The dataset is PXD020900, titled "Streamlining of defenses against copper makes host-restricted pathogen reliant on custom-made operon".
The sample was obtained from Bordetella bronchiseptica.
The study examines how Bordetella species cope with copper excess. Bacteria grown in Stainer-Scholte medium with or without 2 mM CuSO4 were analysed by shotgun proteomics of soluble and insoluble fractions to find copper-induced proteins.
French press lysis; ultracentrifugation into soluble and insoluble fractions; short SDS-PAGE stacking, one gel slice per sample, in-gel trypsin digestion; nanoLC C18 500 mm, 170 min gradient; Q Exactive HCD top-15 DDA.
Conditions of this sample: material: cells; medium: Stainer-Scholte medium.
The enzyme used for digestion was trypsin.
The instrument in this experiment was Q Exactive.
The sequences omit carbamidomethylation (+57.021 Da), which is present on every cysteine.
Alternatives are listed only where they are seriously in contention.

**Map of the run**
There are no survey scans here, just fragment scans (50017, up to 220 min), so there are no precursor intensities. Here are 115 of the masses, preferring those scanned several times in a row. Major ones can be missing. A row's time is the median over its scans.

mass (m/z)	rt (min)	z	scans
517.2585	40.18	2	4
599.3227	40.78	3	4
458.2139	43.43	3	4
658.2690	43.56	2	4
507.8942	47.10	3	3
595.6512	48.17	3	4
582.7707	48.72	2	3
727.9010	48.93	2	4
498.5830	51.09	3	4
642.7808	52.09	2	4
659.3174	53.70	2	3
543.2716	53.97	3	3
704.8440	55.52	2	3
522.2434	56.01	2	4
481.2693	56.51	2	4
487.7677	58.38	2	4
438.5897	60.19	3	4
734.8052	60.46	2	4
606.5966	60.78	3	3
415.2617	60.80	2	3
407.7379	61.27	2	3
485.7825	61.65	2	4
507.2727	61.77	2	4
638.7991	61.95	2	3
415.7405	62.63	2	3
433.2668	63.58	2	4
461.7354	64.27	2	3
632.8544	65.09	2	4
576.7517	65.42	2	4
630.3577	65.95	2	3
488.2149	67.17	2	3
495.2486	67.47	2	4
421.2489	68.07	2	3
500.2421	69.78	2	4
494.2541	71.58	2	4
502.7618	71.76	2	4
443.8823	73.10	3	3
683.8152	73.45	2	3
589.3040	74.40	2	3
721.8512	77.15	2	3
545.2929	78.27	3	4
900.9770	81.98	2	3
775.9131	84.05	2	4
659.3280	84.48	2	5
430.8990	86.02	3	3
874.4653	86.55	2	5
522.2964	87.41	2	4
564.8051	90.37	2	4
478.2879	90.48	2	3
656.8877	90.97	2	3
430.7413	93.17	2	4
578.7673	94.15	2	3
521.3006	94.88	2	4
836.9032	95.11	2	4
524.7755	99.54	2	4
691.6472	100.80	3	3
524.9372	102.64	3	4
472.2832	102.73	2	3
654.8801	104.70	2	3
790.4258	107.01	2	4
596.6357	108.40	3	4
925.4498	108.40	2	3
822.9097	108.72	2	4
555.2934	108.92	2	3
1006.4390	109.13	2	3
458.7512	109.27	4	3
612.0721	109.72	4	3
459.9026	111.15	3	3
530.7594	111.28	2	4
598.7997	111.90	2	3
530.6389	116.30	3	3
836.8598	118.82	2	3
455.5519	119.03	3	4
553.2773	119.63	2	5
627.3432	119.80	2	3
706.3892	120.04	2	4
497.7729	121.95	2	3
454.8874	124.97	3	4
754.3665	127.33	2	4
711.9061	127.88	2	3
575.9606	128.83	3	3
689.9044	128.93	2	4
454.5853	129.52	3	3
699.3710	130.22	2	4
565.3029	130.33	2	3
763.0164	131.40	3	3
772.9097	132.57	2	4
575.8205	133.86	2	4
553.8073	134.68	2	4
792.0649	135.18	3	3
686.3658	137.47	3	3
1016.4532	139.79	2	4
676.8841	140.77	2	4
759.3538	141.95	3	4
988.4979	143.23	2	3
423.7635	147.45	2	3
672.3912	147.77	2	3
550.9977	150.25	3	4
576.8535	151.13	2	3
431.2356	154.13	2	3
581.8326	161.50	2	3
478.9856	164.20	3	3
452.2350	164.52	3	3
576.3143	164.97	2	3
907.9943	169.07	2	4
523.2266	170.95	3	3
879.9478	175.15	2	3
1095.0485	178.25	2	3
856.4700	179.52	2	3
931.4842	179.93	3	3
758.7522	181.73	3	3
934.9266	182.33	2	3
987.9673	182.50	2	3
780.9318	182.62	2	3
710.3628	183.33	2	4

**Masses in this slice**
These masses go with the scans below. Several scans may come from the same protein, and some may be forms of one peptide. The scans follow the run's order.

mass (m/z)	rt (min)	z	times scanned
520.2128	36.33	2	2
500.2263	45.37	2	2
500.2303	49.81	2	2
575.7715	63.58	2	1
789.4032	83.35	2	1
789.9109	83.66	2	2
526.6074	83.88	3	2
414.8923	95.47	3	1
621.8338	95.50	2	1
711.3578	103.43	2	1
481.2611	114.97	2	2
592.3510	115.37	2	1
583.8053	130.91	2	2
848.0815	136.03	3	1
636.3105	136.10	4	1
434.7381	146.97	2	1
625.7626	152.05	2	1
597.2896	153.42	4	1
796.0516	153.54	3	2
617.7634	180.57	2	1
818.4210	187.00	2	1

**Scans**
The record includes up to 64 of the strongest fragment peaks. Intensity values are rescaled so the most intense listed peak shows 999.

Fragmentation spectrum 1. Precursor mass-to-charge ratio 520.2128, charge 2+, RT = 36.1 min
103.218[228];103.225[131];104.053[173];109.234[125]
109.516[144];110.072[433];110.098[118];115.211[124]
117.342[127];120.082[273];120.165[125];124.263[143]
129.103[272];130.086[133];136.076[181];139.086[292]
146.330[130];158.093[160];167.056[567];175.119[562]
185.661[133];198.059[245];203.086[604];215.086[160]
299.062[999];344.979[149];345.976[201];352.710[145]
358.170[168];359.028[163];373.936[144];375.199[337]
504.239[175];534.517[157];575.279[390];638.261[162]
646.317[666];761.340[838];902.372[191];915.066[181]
Annotated peaks: 175.12 [y1+] | 375.20 [y3+] | 504.24 [y4+] | 575.28 [y5+] | 646.32 [y6+] | 761.34 [y7+] | 158.09 [y1-NH3+] | 358.17 [y3-NH3+] | 215.09 [b2-CH4SO+] | 104.05 [immonium M]
Hits:
* M(+15.99)MDAAEAER 65%
* MM(+15.99)DAAEAER 35%
Positional isomers that this scan does not fully resolve.

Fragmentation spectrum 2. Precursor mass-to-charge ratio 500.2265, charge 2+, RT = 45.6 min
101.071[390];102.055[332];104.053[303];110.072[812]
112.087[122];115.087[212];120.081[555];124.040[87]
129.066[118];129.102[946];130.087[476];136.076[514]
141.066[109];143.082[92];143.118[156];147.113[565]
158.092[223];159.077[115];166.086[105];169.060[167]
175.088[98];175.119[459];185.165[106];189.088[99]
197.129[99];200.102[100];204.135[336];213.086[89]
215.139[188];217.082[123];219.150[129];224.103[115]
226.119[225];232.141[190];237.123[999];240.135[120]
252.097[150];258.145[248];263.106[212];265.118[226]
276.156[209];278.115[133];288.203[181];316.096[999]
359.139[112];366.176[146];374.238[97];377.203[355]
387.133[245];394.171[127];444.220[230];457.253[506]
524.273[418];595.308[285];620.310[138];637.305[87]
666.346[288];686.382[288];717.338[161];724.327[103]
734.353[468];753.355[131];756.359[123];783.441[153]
Annotated peaks: 147.11 [y1+] | 276.16 [y2+] | 377.20 [y3+] | 524.27 [y4+] | 595.31 [y5+] | 666.35 [y6+] | 129.10 [y1-H2O+] | 130.09 [y1-NH3+] | 258.15 [y2-H2O+] | 169.06 [b2-H2O+] | 316.10 [b3-H2O+] | 387.13 [b4-H2O+] | 102.06 [a1+] | 159.08 [a2+] | 104.05 [immonium M] | 120.08 [immonium F]
Hits:
* EGM(+15.99)AAFTEK 99%

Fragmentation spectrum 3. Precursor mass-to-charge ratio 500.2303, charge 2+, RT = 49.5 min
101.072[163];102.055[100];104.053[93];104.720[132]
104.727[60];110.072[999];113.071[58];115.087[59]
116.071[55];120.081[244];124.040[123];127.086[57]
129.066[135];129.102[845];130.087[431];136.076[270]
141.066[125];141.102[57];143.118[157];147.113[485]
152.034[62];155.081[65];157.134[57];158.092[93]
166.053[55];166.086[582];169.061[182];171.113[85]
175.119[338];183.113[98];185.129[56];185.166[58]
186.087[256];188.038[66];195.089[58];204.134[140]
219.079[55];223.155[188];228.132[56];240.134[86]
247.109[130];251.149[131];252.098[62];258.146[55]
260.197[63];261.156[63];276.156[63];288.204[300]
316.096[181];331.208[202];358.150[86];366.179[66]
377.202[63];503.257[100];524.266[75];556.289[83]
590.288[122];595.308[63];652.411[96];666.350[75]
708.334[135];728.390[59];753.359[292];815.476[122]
The same precursor as scan 2, but 4 min later. Shared peaks include that scan's y1+, y2+, y3+, y4+, y5+ and y6+.
Annotated peaks: 147.11 [y1+] | 276.16 [y2+] | 377.20 [y3+] | 524.27 [y4+] | 595.31 [y5+] | 666.35 [y6+] | 129.10 [y1-H2O+] | 130.09 [y1-NH3+] | 258.15 [y2-H2O+] | 169.06 [b2-H2O+] | 316.10 [b3-H2O+] | 102.06 [a1+] | 104.05 [immonium M] | 120.08 [immonium F]
Hits:
* EGM(+15.99)AAFTEK 90%

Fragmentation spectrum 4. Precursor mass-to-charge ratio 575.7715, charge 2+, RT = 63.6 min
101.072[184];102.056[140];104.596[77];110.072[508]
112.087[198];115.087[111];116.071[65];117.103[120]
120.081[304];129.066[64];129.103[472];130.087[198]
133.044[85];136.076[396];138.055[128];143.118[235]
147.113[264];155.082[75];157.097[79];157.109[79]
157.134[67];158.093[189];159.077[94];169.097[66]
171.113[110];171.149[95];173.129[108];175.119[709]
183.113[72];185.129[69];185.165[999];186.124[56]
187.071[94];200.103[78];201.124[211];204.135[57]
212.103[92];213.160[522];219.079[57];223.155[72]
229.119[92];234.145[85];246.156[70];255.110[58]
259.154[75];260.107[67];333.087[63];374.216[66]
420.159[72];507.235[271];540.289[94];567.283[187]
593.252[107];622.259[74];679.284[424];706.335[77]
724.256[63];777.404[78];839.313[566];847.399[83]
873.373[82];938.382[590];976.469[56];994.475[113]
Annotated peaks: 175.12 [y1+] | 246.16 [y2+] | 507.24 [y4+] | 622.26 [y5+] | 679.28 [y6+] | 839.31 [y7+] | 420.16 [y7++] | 938.38 [y8+] | 213.16 [b2+] | 157.11 [y1-H2O+] | 158.09 [y1-NH3+] | 185.17 [a2+] | 260.11 [int VC] | 333.09 [int CGD] | 112.09 [immonium R-NH3] | 133.04 [immonium C(cam)]
Hits:
* LVVCGDTCAR 99%

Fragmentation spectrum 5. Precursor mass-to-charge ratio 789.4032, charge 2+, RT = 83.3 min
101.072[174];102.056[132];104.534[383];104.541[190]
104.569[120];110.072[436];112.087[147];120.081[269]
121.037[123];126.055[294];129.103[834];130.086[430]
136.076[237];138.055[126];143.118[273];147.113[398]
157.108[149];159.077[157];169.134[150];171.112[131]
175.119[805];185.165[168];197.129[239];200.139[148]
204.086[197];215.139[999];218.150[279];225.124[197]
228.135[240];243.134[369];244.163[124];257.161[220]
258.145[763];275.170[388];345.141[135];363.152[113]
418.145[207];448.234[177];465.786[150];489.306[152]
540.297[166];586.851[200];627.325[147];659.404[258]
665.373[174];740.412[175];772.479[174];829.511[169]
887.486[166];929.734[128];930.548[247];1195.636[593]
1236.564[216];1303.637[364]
Annotated peaks: 147.11 [y1+] | 275.17 [y2+] | 540.30 [b4+] | 627.33 [b5+] | 740.41 [b6+] | 887.49 [b7+] | 1303.64 [b11+] | 129.10 [y1-H2O+] | 130.09 [y1-NH3+] | 257.16 [y2-H2O+] | 258.15 [y2-NH3+] | 101.07 [immonium Q] | 102.06 [immonium E] | 110.07 [immonium H] | 112.09 [immonium R-NH3] | 120.08 [immonium F]
Hits:
* RVFHSLFATEDQK 99%

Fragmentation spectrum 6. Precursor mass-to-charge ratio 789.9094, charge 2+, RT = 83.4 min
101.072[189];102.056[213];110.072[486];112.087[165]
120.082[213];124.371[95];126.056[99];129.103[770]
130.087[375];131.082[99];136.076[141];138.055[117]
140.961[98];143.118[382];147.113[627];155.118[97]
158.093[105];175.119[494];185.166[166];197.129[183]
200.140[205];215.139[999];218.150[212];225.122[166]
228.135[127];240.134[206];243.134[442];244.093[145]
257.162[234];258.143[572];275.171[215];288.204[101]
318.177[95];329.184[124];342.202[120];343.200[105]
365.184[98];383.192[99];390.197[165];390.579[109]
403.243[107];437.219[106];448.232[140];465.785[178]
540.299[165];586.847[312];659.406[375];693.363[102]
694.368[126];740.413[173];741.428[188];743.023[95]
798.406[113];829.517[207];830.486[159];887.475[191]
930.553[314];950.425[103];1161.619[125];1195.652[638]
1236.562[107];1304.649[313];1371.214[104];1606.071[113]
Annotated peaks: 147.11 [y1+] | 275.17 [y2+] | 390.20 [y3+] | 403.24 [b3+] | 540.30 [b4+] | 740.41 [b6+] | 887.48 [b7+] | 129.10 [y1-H2O+] | 130.09 [y1-NH3+] | 258.14 [y2-NH3+] | 101.07 [immonium Q] | 102.06 [immonium E] | 110.07 [immonium H] | 112.09 [immonium R-NH3] | 120.08 [immonium F]
Hits:
* RVFHSLFATEDQK via the M+1 peak 99%

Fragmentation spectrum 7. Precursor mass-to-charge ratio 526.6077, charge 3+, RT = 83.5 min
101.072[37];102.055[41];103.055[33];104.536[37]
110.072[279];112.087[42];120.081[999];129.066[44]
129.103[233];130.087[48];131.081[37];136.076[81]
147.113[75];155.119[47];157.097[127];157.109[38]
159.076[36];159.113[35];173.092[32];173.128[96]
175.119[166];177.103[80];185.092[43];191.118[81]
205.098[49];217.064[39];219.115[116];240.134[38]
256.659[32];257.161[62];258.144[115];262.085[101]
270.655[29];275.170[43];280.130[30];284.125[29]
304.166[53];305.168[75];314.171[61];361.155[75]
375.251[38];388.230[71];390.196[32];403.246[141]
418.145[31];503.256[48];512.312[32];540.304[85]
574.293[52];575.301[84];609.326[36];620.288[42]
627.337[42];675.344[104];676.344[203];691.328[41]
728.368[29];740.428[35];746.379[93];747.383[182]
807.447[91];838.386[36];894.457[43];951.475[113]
Same neutral mass as scan 5, at another charge and at about the same time. Recurring here: that scan's b4+, b5+, b6+, y1+ and y2+.
Annotated peaks: 147.11 [y1+] | 275.17 [y2+] | 390.20 [y3+] | 620.29 [y5+] | 691.33 [y6+] | 838.39 [y7+] | 951.48 [y8+] | 403.25 [b3+] | 540.30 [b4+] | 270.66 [b4++] | 627.34 [b5+] | 314.17 [b5++] | 740.43 [b6+] | 129.10 [y1-H2O+] | 130.09 [y1-NH3+] | 257.16 [y2-H2O+] | 258.14 [y2-NH3+] | 120.08 [b2-NH3++] | 609.33 [b5-H2O+] | 305.17 [b5-H2O++] | 375.25 [a3+] | 512.31 [a4+] | 173.09 [int AT] | 191.12 [int FA-CO] | 219.12 [int FA] | 101.07 [immonium Q] | 102.06 [immonium E] | 110.07 [immonium H] | 112.09 [immonium R-NH3]
Hits:
* RVFHSLFATEDQK 99%
Further peaks fit a co-eluting peptide: VGFATADNVR/2 at m/z 525.27, with 157.10 [b2+] | 175.12 [y1+] | 304.17 [b3+] | 388.23 [y3+] | 503.26 [y4+] | 574.29 [y5+] | 675.34 [y6+] | 746.38 [y7+]

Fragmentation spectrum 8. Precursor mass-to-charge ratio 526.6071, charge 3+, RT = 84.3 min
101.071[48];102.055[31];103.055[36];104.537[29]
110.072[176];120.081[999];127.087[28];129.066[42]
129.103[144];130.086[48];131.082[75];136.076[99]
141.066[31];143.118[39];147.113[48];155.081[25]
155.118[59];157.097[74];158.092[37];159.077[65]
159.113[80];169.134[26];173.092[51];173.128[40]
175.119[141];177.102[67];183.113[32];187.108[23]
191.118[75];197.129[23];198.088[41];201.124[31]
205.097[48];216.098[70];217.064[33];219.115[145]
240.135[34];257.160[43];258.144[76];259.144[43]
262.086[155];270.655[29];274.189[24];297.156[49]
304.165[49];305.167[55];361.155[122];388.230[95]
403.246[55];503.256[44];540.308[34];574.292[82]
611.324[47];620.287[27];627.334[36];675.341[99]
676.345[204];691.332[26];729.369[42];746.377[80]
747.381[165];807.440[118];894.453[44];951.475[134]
Same precursor as scan 7. Recurring here: scan 7's b3+, b4+, b4++, b5+, y1+, y5+, y6+ and y8+.
Annotated peaks: 147.11 [y1+] | 620.29 [y5+] | 691.33 [y6+] | 951.48 [y8+] | 403.25 [b3+] | 540.31 [b4+] | 270.66 [b4++] | 627.33 [b5+] | 129.10 [y1-H2O+] | 130.09 [y1-NH3+] | 257.16 [y2-H2O+] | 258.14 [y2-NH3+] | 120.08 [b2-NH3++] | 305.17 [b5-H2O++] | 101.07 [immonium Q] | 102.06 [immonium E] | 110.07 [immonium H]
Hits:
* RVFHSLFATEDQK 99%
Further peaks fit a co-eluting peptide: VGFATADNVR/2 at m/z 525.27, with 157.10 [b2+] | 175.12 [y1+] | 274.19 [y2+] | 304.17 [b3+] | 388.23 [y3+] | 503.26 [y4+] | 574.29 [y5+] | 675.34 [y6+] | 746.38 [y7+]

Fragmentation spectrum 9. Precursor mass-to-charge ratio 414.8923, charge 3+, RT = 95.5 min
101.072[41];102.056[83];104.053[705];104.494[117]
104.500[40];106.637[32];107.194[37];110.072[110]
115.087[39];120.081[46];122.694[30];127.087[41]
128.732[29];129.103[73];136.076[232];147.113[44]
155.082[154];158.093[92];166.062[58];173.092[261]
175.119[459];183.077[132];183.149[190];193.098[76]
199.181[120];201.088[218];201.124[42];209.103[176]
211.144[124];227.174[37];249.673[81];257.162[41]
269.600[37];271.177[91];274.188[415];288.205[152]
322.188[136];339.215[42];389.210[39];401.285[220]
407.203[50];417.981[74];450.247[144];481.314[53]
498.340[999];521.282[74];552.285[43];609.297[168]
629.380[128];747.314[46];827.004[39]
Annotated peaks: 175.12 [y1+] | 274.19 [y2+] | 389.21 [y3+] | 609.30 [y5+] | 209.10 [b2+] | 322.19 [b3+] | 450.25 [b4+] | 521.28 [b5+] | 158.09 [y1-NH3+] | 257.16 [y2-NH3+] | 101.07 [immonium Q] | 110.07 [immonium H] | 136.08 [immonium Y]
Hits:
* AHLQALGYDVR 99%

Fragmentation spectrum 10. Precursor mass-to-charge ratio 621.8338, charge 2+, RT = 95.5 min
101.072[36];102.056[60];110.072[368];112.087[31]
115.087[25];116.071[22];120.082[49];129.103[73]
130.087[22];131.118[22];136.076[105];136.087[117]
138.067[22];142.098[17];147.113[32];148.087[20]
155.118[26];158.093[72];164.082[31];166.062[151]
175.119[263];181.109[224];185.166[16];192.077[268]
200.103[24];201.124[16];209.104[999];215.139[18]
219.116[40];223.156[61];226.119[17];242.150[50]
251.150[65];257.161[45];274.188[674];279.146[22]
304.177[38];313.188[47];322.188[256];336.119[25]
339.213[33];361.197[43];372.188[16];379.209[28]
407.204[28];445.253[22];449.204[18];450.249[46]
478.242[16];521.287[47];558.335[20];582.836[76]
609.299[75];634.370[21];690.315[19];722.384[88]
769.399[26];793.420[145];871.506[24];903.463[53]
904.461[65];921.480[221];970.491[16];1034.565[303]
Same neutral mass as scan 9, at another charge and at about the same time. Recurring here: that scan's b2+, b3+, b4+, b5+, y1+, y2+ and y5+.
Annotated peaks: 175.12 [y1+] | 274.19 [y2+] | 609.30 [y5+] | 722.38 [y6+] | 793.42 [y7+] | 921.48 [y8+] | 1034.57 [y9+] | 209.10 [b2+] | 322.19 [b3+] | 450.25 [b4+] | 521.29 [b5+] | 634.37 [b6+] | 158.09 [y1-NH3+] | 257.16 [y2-NH3+] | 372.19 [y3-NH3+] | 903.46 [y8-H2O+] | 904.46 [y8-NH3+] | 304.18 [b3-H2O+] | 181.11 [a2+] | 200.10 [int QA] | 223.16 [int HL-CO] | 242.15 [int LQ] | 251.15 [int HL] | 313.19 [int LQA] | 336.12 [int GYD] | 379.21 [int HLQ] | 449.20 [int LGYD] | 101.07 [immonium Q] | 110.07 [immonium H] | 112.09 [immonium R-NH3] | 136.08 [immonium Y]
Hits:
* AHLQALGYDVR 99%

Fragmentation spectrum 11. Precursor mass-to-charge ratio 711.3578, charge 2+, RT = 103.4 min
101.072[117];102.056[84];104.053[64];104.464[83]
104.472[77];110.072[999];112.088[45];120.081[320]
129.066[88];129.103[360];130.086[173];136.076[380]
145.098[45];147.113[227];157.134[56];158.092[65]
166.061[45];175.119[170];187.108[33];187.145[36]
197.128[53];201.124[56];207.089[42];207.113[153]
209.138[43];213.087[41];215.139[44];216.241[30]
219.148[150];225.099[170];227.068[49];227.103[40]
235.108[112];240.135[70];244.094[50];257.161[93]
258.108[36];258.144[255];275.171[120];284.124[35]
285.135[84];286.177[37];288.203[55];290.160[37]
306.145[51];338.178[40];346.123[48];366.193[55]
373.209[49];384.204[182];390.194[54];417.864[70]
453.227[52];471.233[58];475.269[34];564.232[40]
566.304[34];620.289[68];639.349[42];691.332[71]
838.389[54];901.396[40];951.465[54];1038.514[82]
Against scan 5, this peptide measures about 156.09 Da lighter. Recurring here: scan 5's y1+ and y2+. Shifted by that mass: scan 5's b4+ to 384.20 (b3+ here), b5+ to 471.23 (b4+ here).
Annotated peaks: 147.11 [y1+] | 275.17 [y2+] | 390.19 [y3+] | 620.29 [y5+] | 691.33 [y6+] | 838.39 [y7+] | 951.47 [y8+] | 1038.51 [y9+] | 384.20 [b3+] | 471.23 [b4+] | 366.19 [b6++] | 129.10 [y1-H2O+] | 130.09 [y1-NH3+] | 257.16 [y2-H2O+] | 258.14 [y2-NH3+] | 453.23 [b4-H2O+] | 566.30 [b5-H2O+] | 219.15 [a2+] | 201.12 [int SL] | 207.09 [int HS-H2O] | 225.10 [int HS] | 244.09 [int DQ] | 285.14 [int FH] | 346.12 [int TED] | 101.07 [immonium Q] | 102.06 [immonium E] | 110.07 [immonium H] | 120.08 [immonium F]
Hits:
* VFHSLFATEDQK 99%

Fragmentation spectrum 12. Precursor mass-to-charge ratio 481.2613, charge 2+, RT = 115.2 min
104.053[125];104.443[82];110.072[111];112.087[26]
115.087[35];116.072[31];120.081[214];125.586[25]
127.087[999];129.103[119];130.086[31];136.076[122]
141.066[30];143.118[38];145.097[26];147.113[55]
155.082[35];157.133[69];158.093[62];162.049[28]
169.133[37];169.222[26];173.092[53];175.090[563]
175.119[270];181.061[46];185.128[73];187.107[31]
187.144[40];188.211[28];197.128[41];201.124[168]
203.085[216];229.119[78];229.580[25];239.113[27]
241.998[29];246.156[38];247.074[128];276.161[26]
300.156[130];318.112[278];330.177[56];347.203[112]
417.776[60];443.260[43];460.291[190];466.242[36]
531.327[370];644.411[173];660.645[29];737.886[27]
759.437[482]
Annotated peaks: 175.12 [y1+] | 246.16 [y2+] | 347.20 [y3+] | 460.29 [y4+] | 531.33 [y5+] | 644.41 [y6+] | 759.44 [y7+] | 203.09 [b2+] | 318.11 [b3+] | 158.09 [y1-NH3+] | 330.18 [y3-NH3+] | 443.26 [y4-NH3+] | 175.09 [a2+] | 145.10 [int TA-CO] | 155.08 [int TA-H2O] | 157.13 [int LA-CO] | 173.09 [int TA] | 185.13 [int LA] | 201.12 [int DL-CO] | 229.12 [int DL] | 247.07 [int MD] | 300.16 [int DLA] | 104.05 [immonium M] | 112.09 [immonium R-NH3]
Hits:
* AMDLALTAR 99%

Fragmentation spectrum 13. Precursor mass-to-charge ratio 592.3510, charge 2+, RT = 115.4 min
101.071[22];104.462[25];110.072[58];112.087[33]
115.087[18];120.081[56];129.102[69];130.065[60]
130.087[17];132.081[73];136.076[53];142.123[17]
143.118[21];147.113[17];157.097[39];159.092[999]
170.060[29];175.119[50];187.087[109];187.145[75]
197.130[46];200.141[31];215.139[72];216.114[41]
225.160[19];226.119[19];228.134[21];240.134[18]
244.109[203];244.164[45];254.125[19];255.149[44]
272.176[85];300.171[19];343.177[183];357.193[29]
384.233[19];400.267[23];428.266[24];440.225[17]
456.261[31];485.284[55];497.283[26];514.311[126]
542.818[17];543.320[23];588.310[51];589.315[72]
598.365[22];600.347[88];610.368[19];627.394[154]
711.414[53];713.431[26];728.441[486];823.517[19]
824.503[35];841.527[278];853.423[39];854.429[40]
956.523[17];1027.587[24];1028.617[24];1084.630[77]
Annotated peaks: 147.11 [y1+] | 244.16 [y2+] | 400.27 [y3+] | 514.31 [y4+] | 627.39 [y5+] | 728.44 [y6+] | 841.53 [y7+] | 1084.63 [y9+] | 542.82 [y9++] | 157.10 [b2+] | 343.18 [b3+] | 456.26 [b4+] | 130.09 [y1-NH3+] | 497.28 [y4-NH3+] | 610.37 [y5-NH3+] | 711.41 [y6-NH3+] | 823.52 [y7-H2O+] | 824.50 [y7-NH3+] | 129.10 [a2+] | 428.27 [a4+] | 187.15 [int LT-CO] | 197.13 [int LT-H2O] | 200.14 [int LN-CO] | 215.14 [int LT] | 216.11 [int GW-CO] | 228.13 [int LN] | 244.11 [int GW] | 272.18 [int WL-CO] | 300.17 [int WL] | 357.19 [int GWL] | 384.23 [int LNR] | 485.28 [int TLNR] | 112.09 [immonium R-NH3] | 159.09 [immonium W] | 543.32 [y9++ isotope]
Hits:
* VGWLTLNRPK 99%

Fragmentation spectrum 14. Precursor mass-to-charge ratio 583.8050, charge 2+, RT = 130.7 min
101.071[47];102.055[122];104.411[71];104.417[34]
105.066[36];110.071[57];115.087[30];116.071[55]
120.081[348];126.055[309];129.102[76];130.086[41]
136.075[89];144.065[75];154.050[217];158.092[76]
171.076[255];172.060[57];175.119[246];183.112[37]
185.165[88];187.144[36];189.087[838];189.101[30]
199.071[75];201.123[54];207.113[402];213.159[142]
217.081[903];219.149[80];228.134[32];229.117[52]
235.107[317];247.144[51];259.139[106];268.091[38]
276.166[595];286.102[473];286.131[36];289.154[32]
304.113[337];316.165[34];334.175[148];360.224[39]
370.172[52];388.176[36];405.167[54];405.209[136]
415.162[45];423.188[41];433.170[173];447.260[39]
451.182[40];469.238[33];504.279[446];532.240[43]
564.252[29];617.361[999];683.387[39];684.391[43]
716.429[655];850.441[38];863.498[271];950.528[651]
Annotated peaks: 175.12 [y1+] | 276.17 [y2+] | 405.21 [y3+] | 504.28 [y4+] | 617.36 [y5+] | 716.43 [y6+] | 863.50 [y7+] | 950.53 [y8+] | 217.08 [b2+] | 304.11 [b3+] | 451.18 [b4+] | 158.09 [y1-NH3+] | 259.14 [y2-NH3+] | 199.07 [b2-H2O+] | 286.10 [b3-H2O+] | 433.17 [b4-H2O+] | 532.24 [b5-H2O+] | 189.09 [a2+] | 423.19 [a4+] | 185.17 [int VL-CO] | 201.12 [int VE-CO] | 207.11 [int SF-CO] | 213.16 [int VL] | 219.15 [int FV-CO] | 229.12 [int VE] | 235.11 [int SF] | 247.14 [int FV] | 316.17 [int SFV-H2O] | 334.18 [int SFV] | 447.26 [int SFVL] | 102.06 [immonium E] | 120.08 [immonium F]
Hits:
* SESFVLVETR 99%

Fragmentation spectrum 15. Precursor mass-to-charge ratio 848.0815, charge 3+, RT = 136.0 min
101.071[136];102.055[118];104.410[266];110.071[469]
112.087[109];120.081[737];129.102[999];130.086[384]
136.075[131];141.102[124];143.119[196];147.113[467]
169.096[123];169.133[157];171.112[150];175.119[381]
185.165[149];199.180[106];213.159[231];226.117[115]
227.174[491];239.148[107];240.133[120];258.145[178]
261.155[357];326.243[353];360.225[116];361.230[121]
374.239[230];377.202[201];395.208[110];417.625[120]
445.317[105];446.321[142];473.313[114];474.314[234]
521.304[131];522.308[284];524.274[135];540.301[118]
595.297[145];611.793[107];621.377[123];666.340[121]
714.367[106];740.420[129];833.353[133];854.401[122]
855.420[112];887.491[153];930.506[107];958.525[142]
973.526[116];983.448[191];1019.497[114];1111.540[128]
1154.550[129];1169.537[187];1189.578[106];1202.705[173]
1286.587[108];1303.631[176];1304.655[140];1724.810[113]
Relative to scan 7, the neutral mass is about 964.42 Da heavier. The peaks in common include scan 7's b4+, b6+ and y1+.
Annotated peaks: 147.11 [y1+] | 377.20 [y3+] | 524.27 [y4+] | 595.30 [y5+] | 666.34 [y6+] | 854.40 [y8+] | 983.45 [y9+] | 1111.54 [y10+] | 540.30 [b4+] | 740.42 [b6+] | 887.49 [b7+] | 958.53 [b8+] | 1303.63 [b11+] | 129.10 [y1-H2O+] | 130.09 [y1-NH3+] | 258.15 [y2-H2O+] | 611.79 [y11-NH3++] | 239.15 [b2-NH3+] | 120.08 [b2-NH3++] | 1189.58 [b21-H2O++] | 101.07 [immonium Q] | 102.06 [immonium E] | 110.07 [immonium H] | 112.09 [immonium R-NH3]
Hits:
* RVFHSLFATEDQKEGMAAFTEK 99%

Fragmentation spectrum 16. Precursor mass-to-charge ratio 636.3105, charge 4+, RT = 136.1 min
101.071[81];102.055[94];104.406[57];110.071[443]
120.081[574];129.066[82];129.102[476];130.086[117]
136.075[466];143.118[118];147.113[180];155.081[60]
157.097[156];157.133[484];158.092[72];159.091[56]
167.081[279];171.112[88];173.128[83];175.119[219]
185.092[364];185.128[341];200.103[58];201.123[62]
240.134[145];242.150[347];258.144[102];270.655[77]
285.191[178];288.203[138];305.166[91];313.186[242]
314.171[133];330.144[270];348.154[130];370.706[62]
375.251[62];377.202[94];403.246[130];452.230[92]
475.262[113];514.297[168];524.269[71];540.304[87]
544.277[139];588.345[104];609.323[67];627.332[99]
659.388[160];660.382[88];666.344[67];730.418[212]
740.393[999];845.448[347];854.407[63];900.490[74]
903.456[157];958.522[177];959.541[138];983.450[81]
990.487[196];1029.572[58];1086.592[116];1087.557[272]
Same neutral mass as scan 15, in a different charge state and at about the same time. Shared peaks include that scan's b4+, b8+, y1+, y3+, y4+, y6+, y8+ and y9+.
Annotated peaks: 147.11 [y1+] | 377.20 [y3+] | 524.27 [y4+] | 666.34 [y6+] | 854.41 [y8+] | 983.45 [y9+] | 403.25 [b3+] | 540.30 [b4+] | 270.66 [b4++] | 627.33 [b5+] | 314.17 [b5++] | 958.52 [b8+] | 129.10 [y1-H2O+] | 130.09 [y1-NH3+] | 258.14 [y2-H2O+] | 120.08 [b2-NH3++] | 609.32 [b5-H2O+] | 305.17 [b5-H2O++] | 375.25 [a3+] | 101.07 [immonium Q] | 102.06 [immonium E] | 110.07 [immonium H]
Hits:
* RVFHSLFATEDQKEGMAAFTEK 90%
Further peaks fit a co-eluting peptide: LAGAIDAAIAQTR/2 at m/z 635.86, with 175.12 [y1+] | 185.13 [b2+] | 242.15 [b3+] | 313.19 [b4+] | 475.26 [y4+] | 588.35 [y5+] | 730.42 [y7+] | 845.45 [y8+] | 1029.57 [y10+] | 1086.59 [y11+]

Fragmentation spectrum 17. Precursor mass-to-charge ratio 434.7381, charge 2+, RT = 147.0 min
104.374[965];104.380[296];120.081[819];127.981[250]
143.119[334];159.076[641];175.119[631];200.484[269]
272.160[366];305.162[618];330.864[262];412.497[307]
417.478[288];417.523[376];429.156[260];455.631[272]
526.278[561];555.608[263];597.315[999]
Annotated peaks: 175.12 [y1+] | 526.28 [y4+] | 597.32 [y5+] | 159.08 [b2+] | 272.16 [b3+] | 305.16 [y2-NH3+] | 120.08 [immonium F]
Hits:
* TGLAGFFR 99%

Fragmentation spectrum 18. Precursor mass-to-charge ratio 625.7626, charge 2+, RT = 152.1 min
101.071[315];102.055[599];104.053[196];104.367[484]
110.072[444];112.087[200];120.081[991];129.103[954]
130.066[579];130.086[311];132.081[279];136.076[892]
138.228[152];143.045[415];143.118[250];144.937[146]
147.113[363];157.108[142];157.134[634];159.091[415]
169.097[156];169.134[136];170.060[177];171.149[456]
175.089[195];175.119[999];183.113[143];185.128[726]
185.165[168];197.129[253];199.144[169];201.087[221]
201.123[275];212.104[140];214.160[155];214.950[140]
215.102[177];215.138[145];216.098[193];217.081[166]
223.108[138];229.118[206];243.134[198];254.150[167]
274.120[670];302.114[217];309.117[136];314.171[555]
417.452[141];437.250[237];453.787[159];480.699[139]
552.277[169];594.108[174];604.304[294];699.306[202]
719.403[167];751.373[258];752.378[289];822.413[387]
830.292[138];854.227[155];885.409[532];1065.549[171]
Annotated peaks: 175.12 [y1+] | 437.25 [y3+] | 552.28 [y4+] | 699.31 [y5+] | 302.11 [b2+] | 157.11 [y1-H2O+] | 885.41 [y7-CH4SO+] | 274.12 [a2+] | 104.05 [immonium M] | 112.09 [immonium R-NH3] | 136.08 [immonium Y] | 159.09 [immonium W]
Hits:
* DWSYM(+15.99)DVYR 99%

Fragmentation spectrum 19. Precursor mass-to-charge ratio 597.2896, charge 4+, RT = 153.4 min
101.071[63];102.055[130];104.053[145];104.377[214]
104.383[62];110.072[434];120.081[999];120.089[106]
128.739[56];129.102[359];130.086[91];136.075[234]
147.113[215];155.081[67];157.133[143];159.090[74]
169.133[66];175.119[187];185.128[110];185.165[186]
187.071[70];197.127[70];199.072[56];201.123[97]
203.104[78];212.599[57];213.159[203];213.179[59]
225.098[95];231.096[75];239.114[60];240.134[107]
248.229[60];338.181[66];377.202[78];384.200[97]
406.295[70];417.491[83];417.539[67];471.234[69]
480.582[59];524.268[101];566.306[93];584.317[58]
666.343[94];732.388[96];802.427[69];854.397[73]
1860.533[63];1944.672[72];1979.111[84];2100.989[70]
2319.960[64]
Against scan 16, this peptide measures about 156.08 Da lighter. The peaks in common include scan 16's y1+, y3+, y4+, y6+ and y8+. Moved by the same mass: scan 16's b8+ to 802.43 (b7+ here).
Annotated peaks: 147.11 [y1+] | 377.20 [y3+] | 524.27 [y4+] | 666.34 [y6+] | 854.40 [y8+] | 384.20 [b3+] | 471.23 [b4+] | 584.32 [b5+] | 802.43 [b7+] | 129.10 [y1-H2O+] | 130.09 [y1-NH3+] | 566.31 [b5-H2O+] | 338.18 [int HSL] | 101.07 [immonium Q] | 102.06 [immonium E] | 104.05 [immonium M] | 110.07 [immonium H] | 120.08 [immonium F]
Hits:
* VFHSLFATEDQKEGMAAFTEK 90%

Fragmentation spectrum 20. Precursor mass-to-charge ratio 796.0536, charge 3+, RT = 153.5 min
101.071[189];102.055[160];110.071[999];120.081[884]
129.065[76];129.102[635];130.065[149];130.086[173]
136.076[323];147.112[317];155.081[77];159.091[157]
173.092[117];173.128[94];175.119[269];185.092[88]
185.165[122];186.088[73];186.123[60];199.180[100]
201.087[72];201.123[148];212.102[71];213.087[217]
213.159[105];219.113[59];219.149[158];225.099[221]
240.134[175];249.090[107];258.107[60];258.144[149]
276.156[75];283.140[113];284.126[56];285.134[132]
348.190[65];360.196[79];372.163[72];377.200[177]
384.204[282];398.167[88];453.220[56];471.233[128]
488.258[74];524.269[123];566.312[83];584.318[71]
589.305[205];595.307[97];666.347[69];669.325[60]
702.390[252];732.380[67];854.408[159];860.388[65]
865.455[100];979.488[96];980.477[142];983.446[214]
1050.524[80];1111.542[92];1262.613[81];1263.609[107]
Same neutral mass as scan 19, at another charge and at about the same time. The peaks in common include scan 19's b3+, b4+, b5+, y1+, y3+, y4+, y6+ and y8+.
Annotated peaks: 147.11 [y1+] | 276.16 [y2+] | 377.20 [y3+] | 524.27 [y4+] | 595.31 [y5+] | 666.35 [y6+] | 854.41 [y8+] | 983.45 [y9+] | 1111.54 [y10+] | 384.20 [b3+] | 471.23 [b4+] | 584.32 [b5+] | 129.10 [y1-H2O+] | 130.09 [y1-NH3+] | 258.14 [y2-H2O+] | 453.22 [b4-H2O+] | 566.31 [b5-H2O+] | 219.15 [a2+] | 155.08 [int AT-H2O] | 173.09 [int AT] | 173.13 [int SL-CO] | 201.12 [int SL] | 219.11 [int FA] | 225.10 [int HS] | 285.13 [int FH] | 348.19 [int SLF] | 372.16 [int FHS] | 101.07 [immonium Q] | 102.06 [immonium E] | 110.07 [immonium H] | 120.08 [immonium F]
Hits:
* VFHSLFATEDQKEGMAAFTEK 99%

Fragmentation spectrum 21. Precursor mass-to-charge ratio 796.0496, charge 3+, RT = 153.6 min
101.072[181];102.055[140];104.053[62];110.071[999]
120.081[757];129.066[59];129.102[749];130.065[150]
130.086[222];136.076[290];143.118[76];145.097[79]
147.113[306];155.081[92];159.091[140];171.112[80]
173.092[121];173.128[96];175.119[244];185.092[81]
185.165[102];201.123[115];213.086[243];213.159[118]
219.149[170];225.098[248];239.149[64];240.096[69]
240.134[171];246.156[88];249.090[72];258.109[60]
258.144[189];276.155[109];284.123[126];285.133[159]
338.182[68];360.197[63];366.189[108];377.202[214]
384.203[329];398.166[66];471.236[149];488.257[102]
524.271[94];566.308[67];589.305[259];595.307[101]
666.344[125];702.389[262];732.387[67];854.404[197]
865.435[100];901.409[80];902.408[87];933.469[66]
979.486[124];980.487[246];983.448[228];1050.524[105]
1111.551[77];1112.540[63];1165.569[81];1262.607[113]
The same neutral mass as scan 19, in a different charge state and at about the same time. Recurring here: that scan's b3+, b4+, y1+, y3+, y4+, y6+ and y8+.
Annotated peaks: 147.11 [y1+] | 276.16 [y2+] | 377.20 [y3+] | 524.27 [y4+] | 595.31 [y5+] | 666.34 [y6+] | 854.40 [y8+] | 983.45 [y9+] | 1111.55 [y10+] | 384.20 [b3+] | 471.24 [b4+] | 129.10 [y1-H2O+] | 130.09 [y1-NH3+] | 258.14 [y2-H2O+] | 366.19 [b3-H2O+] | 566.31 [b5-H2O+] | 219.15 [a2+] | 145.10 [int AT-CO] | 155.08 [int AT-H2O] | 173.09 [int AT] | 173.13 [int SL-CO] | 201.12 [int SL] | 225.10 [int HS] | 285.13 [int FH] | 338.18 [int HSL] | 101.07 [immonium Q] | 102.06 [immonium E] | 104.05 [immonium M] | 110.07 [immonium H] | 120.08 [immonium F]
Hits:
* VFHSLFATEDQKEGMAAFTEK 99%

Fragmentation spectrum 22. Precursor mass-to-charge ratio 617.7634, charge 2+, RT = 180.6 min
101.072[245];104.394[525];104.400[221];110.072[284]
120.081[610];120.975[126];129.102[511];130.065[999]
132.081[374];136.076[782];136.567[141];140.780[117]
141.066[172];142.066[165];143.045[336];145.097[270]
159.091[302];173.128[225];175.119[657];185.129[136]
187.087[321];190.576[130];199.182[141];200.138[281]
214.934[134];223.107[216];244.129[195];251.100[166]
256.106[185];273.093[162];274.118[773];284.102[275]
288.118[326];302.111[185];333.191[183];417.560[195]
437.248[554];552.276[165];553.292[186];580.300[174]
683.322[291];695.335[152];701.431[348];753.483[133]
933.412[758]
Against scan 18, this peptide measures about 16.00 Da lighter. Recurring here: scan 18's b2+, y1+, y3+ and y4+. Moved by the same mass: scan 18's y5+ to 683.32.
Annotated peaks: 175.12 [y1+] | 437.25 [y3+] | 552.28 [y4+] | 683.32 [y5+] | 933.41 [y7+] | 302.11 [b2+] | 284.10 [b2-H2O+] | 274.12 [a2+] | 136.08 [immonium Y] | 159.09 [immonium W]
Hits:
* DWSYMDVYR 99%

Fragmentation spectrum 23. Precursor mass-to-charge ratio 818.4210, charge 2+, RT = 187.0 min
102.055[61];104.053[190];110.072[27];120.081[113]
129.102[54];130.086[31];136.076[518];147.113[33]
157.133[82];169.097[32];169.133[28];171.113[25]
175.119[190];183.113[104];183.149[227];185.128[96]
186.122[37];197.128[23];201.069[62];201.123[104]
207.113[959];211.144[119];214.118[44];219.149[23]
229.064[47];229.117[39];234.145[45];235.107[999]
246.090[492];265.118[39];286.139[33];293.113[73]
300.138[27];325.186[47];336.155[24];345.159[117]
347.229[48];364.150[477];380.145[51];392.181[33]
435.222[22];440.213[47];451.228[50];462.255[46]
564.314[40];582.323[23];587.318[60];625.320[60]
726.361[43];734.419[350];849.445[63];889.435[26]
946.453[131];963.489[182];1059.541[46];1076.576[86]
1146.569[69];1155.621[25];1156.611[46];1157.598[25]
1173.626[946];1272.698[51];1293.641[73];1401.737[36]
Annotated peaks: 175.12 [y1+] | 451.23 [y3+] | 564.31 [y4+] | 734.42 [y6+] | 849.45 [y7+] | 963.49 [y8+] | 1076.58 [y9+] | 1173.63 [y10+] | 587.32 [y10++] | 1272.70 [y11+] | 1401.74 [y12+] | 235.11 [b2+] | 364.15 [b3+] | 1059.54 [y9-NH3+] | 1155.62 [y10-H2O+] | 207.11 [a2+] | 336.16 [a3+] | 169.13 [int VP-CO] | 171.11 [int GL] | 183.15 [int PL-CO] | 197.13 [int VP] | 201.12 [int EV-CO] | 211.14 [int PL] | 229.12 [int EV] | 265.12 [int YE-CO] | 286.14 [int DGL] | 293.11 [int YE] | 325.19 [int PLN] | 392.18 [int YEV] | 440.21 [int PLND] | 102.06 [immonium E] | 120.08 [immonium F] | 136.08 [immonium Y]
Hits:
* AYEVPLNDGLLFER 99%
Further peaks fit a co-eluting peptide: MNVFSLGYTYDLSK/2 at m/z 819.40, with 147.11 [y1+] | 234.15 [y2+] | 246.09 [b2+] | 345.16 [b3+] | 347.23 [y3+] | 462.26 [y4+] | 625.32 [y5+] | 726.36 [y6+] | 889.44 [y7+] | 946.45 [y8+] | 1146.57 [y10+] | 1293.64 [y11+]

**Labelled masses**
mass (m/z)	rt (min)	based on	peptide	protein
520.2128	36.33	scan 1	M(+15.99)MDAAEAER (site uncertain)	Enoyl-CoA hydratase/isomerase family protein (A0ABR4RLN0)
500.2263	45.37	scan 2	EGM(+15.99)AAFTEK	Enoyl-CoA hydratase/isomerase family protein (A0ABR4RLN0)
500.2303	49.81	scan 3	EGM(+15.99)AAFTEK	Enoyl-CoA hydratase/isomerase family protein (A0ABR4RLN0)
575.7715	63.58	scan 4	LVVCGDTCAR	Phosphoglycolate phosphatase (A0ABR4RLI1)
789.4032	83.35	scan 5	RVFHSLFATEDQK	Enoyl-CoA hydratase/isomerase family protein (A0ABR4RLN0)
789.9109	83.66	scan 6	RVFHSLFATEDQK via the M+1 peak	Enoyl-CoA hydratase/isomerase family protein (A0ABR4RLN0)
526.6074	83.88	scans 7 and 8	RVFHSLFATEDQK	Enoyl-CoA hydratase/isomerase family protein (A0ABR4RLN0)
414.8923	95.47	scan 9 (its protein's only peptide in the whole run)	AHLQALGYDVR	Phospholipase/carboxylesterase (A0ABR4RIF5) (rests on one peptide)
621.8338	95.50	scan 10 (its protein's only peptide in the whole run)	AHLQALGYDVR	Phospholipase/carboxylesterase (A0ABR4RIF5) (rests on one peptide)
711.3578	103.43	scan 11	VFHSLFATEDQK	Enoyl-CoA hydratase/isomerase family protein (A0ABR4RLN0)
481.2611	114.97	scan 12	AMDLALTAR	Enoyl-CoA hydratase/isomerase family protein (A0ABR4RLN0)
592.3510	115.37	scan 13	VGWLTLNRPK	Enoyl-CoA hydratase/isomerase family protein (A0ABR4RLN0)
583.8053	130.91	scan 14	SESFVLVETR	Enoyl-CoA hydratase/isomerase family protein (A0ABR4RLN0)
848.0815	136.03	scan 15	RVFHSLFATEDQKEGMAAFTEK	Enoyl-CoA hydratase/isomerase family protein (A0ABR4RLN0)
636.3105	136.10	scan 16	RVFHSLFATEDQKEGMAAFTEK	Enoyl-CoA hydratase/isomerase family protein (A0ABR4RLN0)
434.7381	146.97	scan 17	TGLAGFFR	Phosphoglycolate phosphatase (A0ABR4RLI1)
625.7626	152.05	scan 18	DWSYM(+15.99)DVYR	Enoyl-CoA hydratase/isomerase family protein (A0ABR4RLN0)
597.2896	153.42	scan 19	VFHSLFATEDQKEGMAAFTEK	Enoyl-CoA hydratase/isomerase family protein (A0ABR4RLN0)
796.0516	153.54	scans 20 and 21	VFHSLFATEDQKEGMAAFTEK	Enoyl-CoA hydratase/isomerase family protein (A0ABR4RLN0)
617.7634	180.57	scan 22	DWSYMDVYR	Enoyl-CoA hydratase/isomerase family protein (A0ABR4RLN0)
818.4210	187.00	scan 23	AYEVPLNDGLLFER	Enoyl-CoA hydratase/isomerase family protein (A0ABR4RLN0)

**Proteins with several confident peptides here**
- Scans 1, 2, 3, 5, 6, 7, 8, 11, 12, 13, 14, 15, 16, 18, 19, 20, 21, 22 and 23: 11 peptides of Enoyl-CoA hydratase/isomerase family protein (L490_4440, A0ABR4RLN0). These scans cover residues 2-11, 14-23, 72-80, 156-173 and 215-250 of its 258 residues.
- Scans 4 and 17: 2 peptides of Phosphoglycolate phosphatase (gph_2, A0ABR4RLI1). These scans cover residues 130-147 of its 234 residues.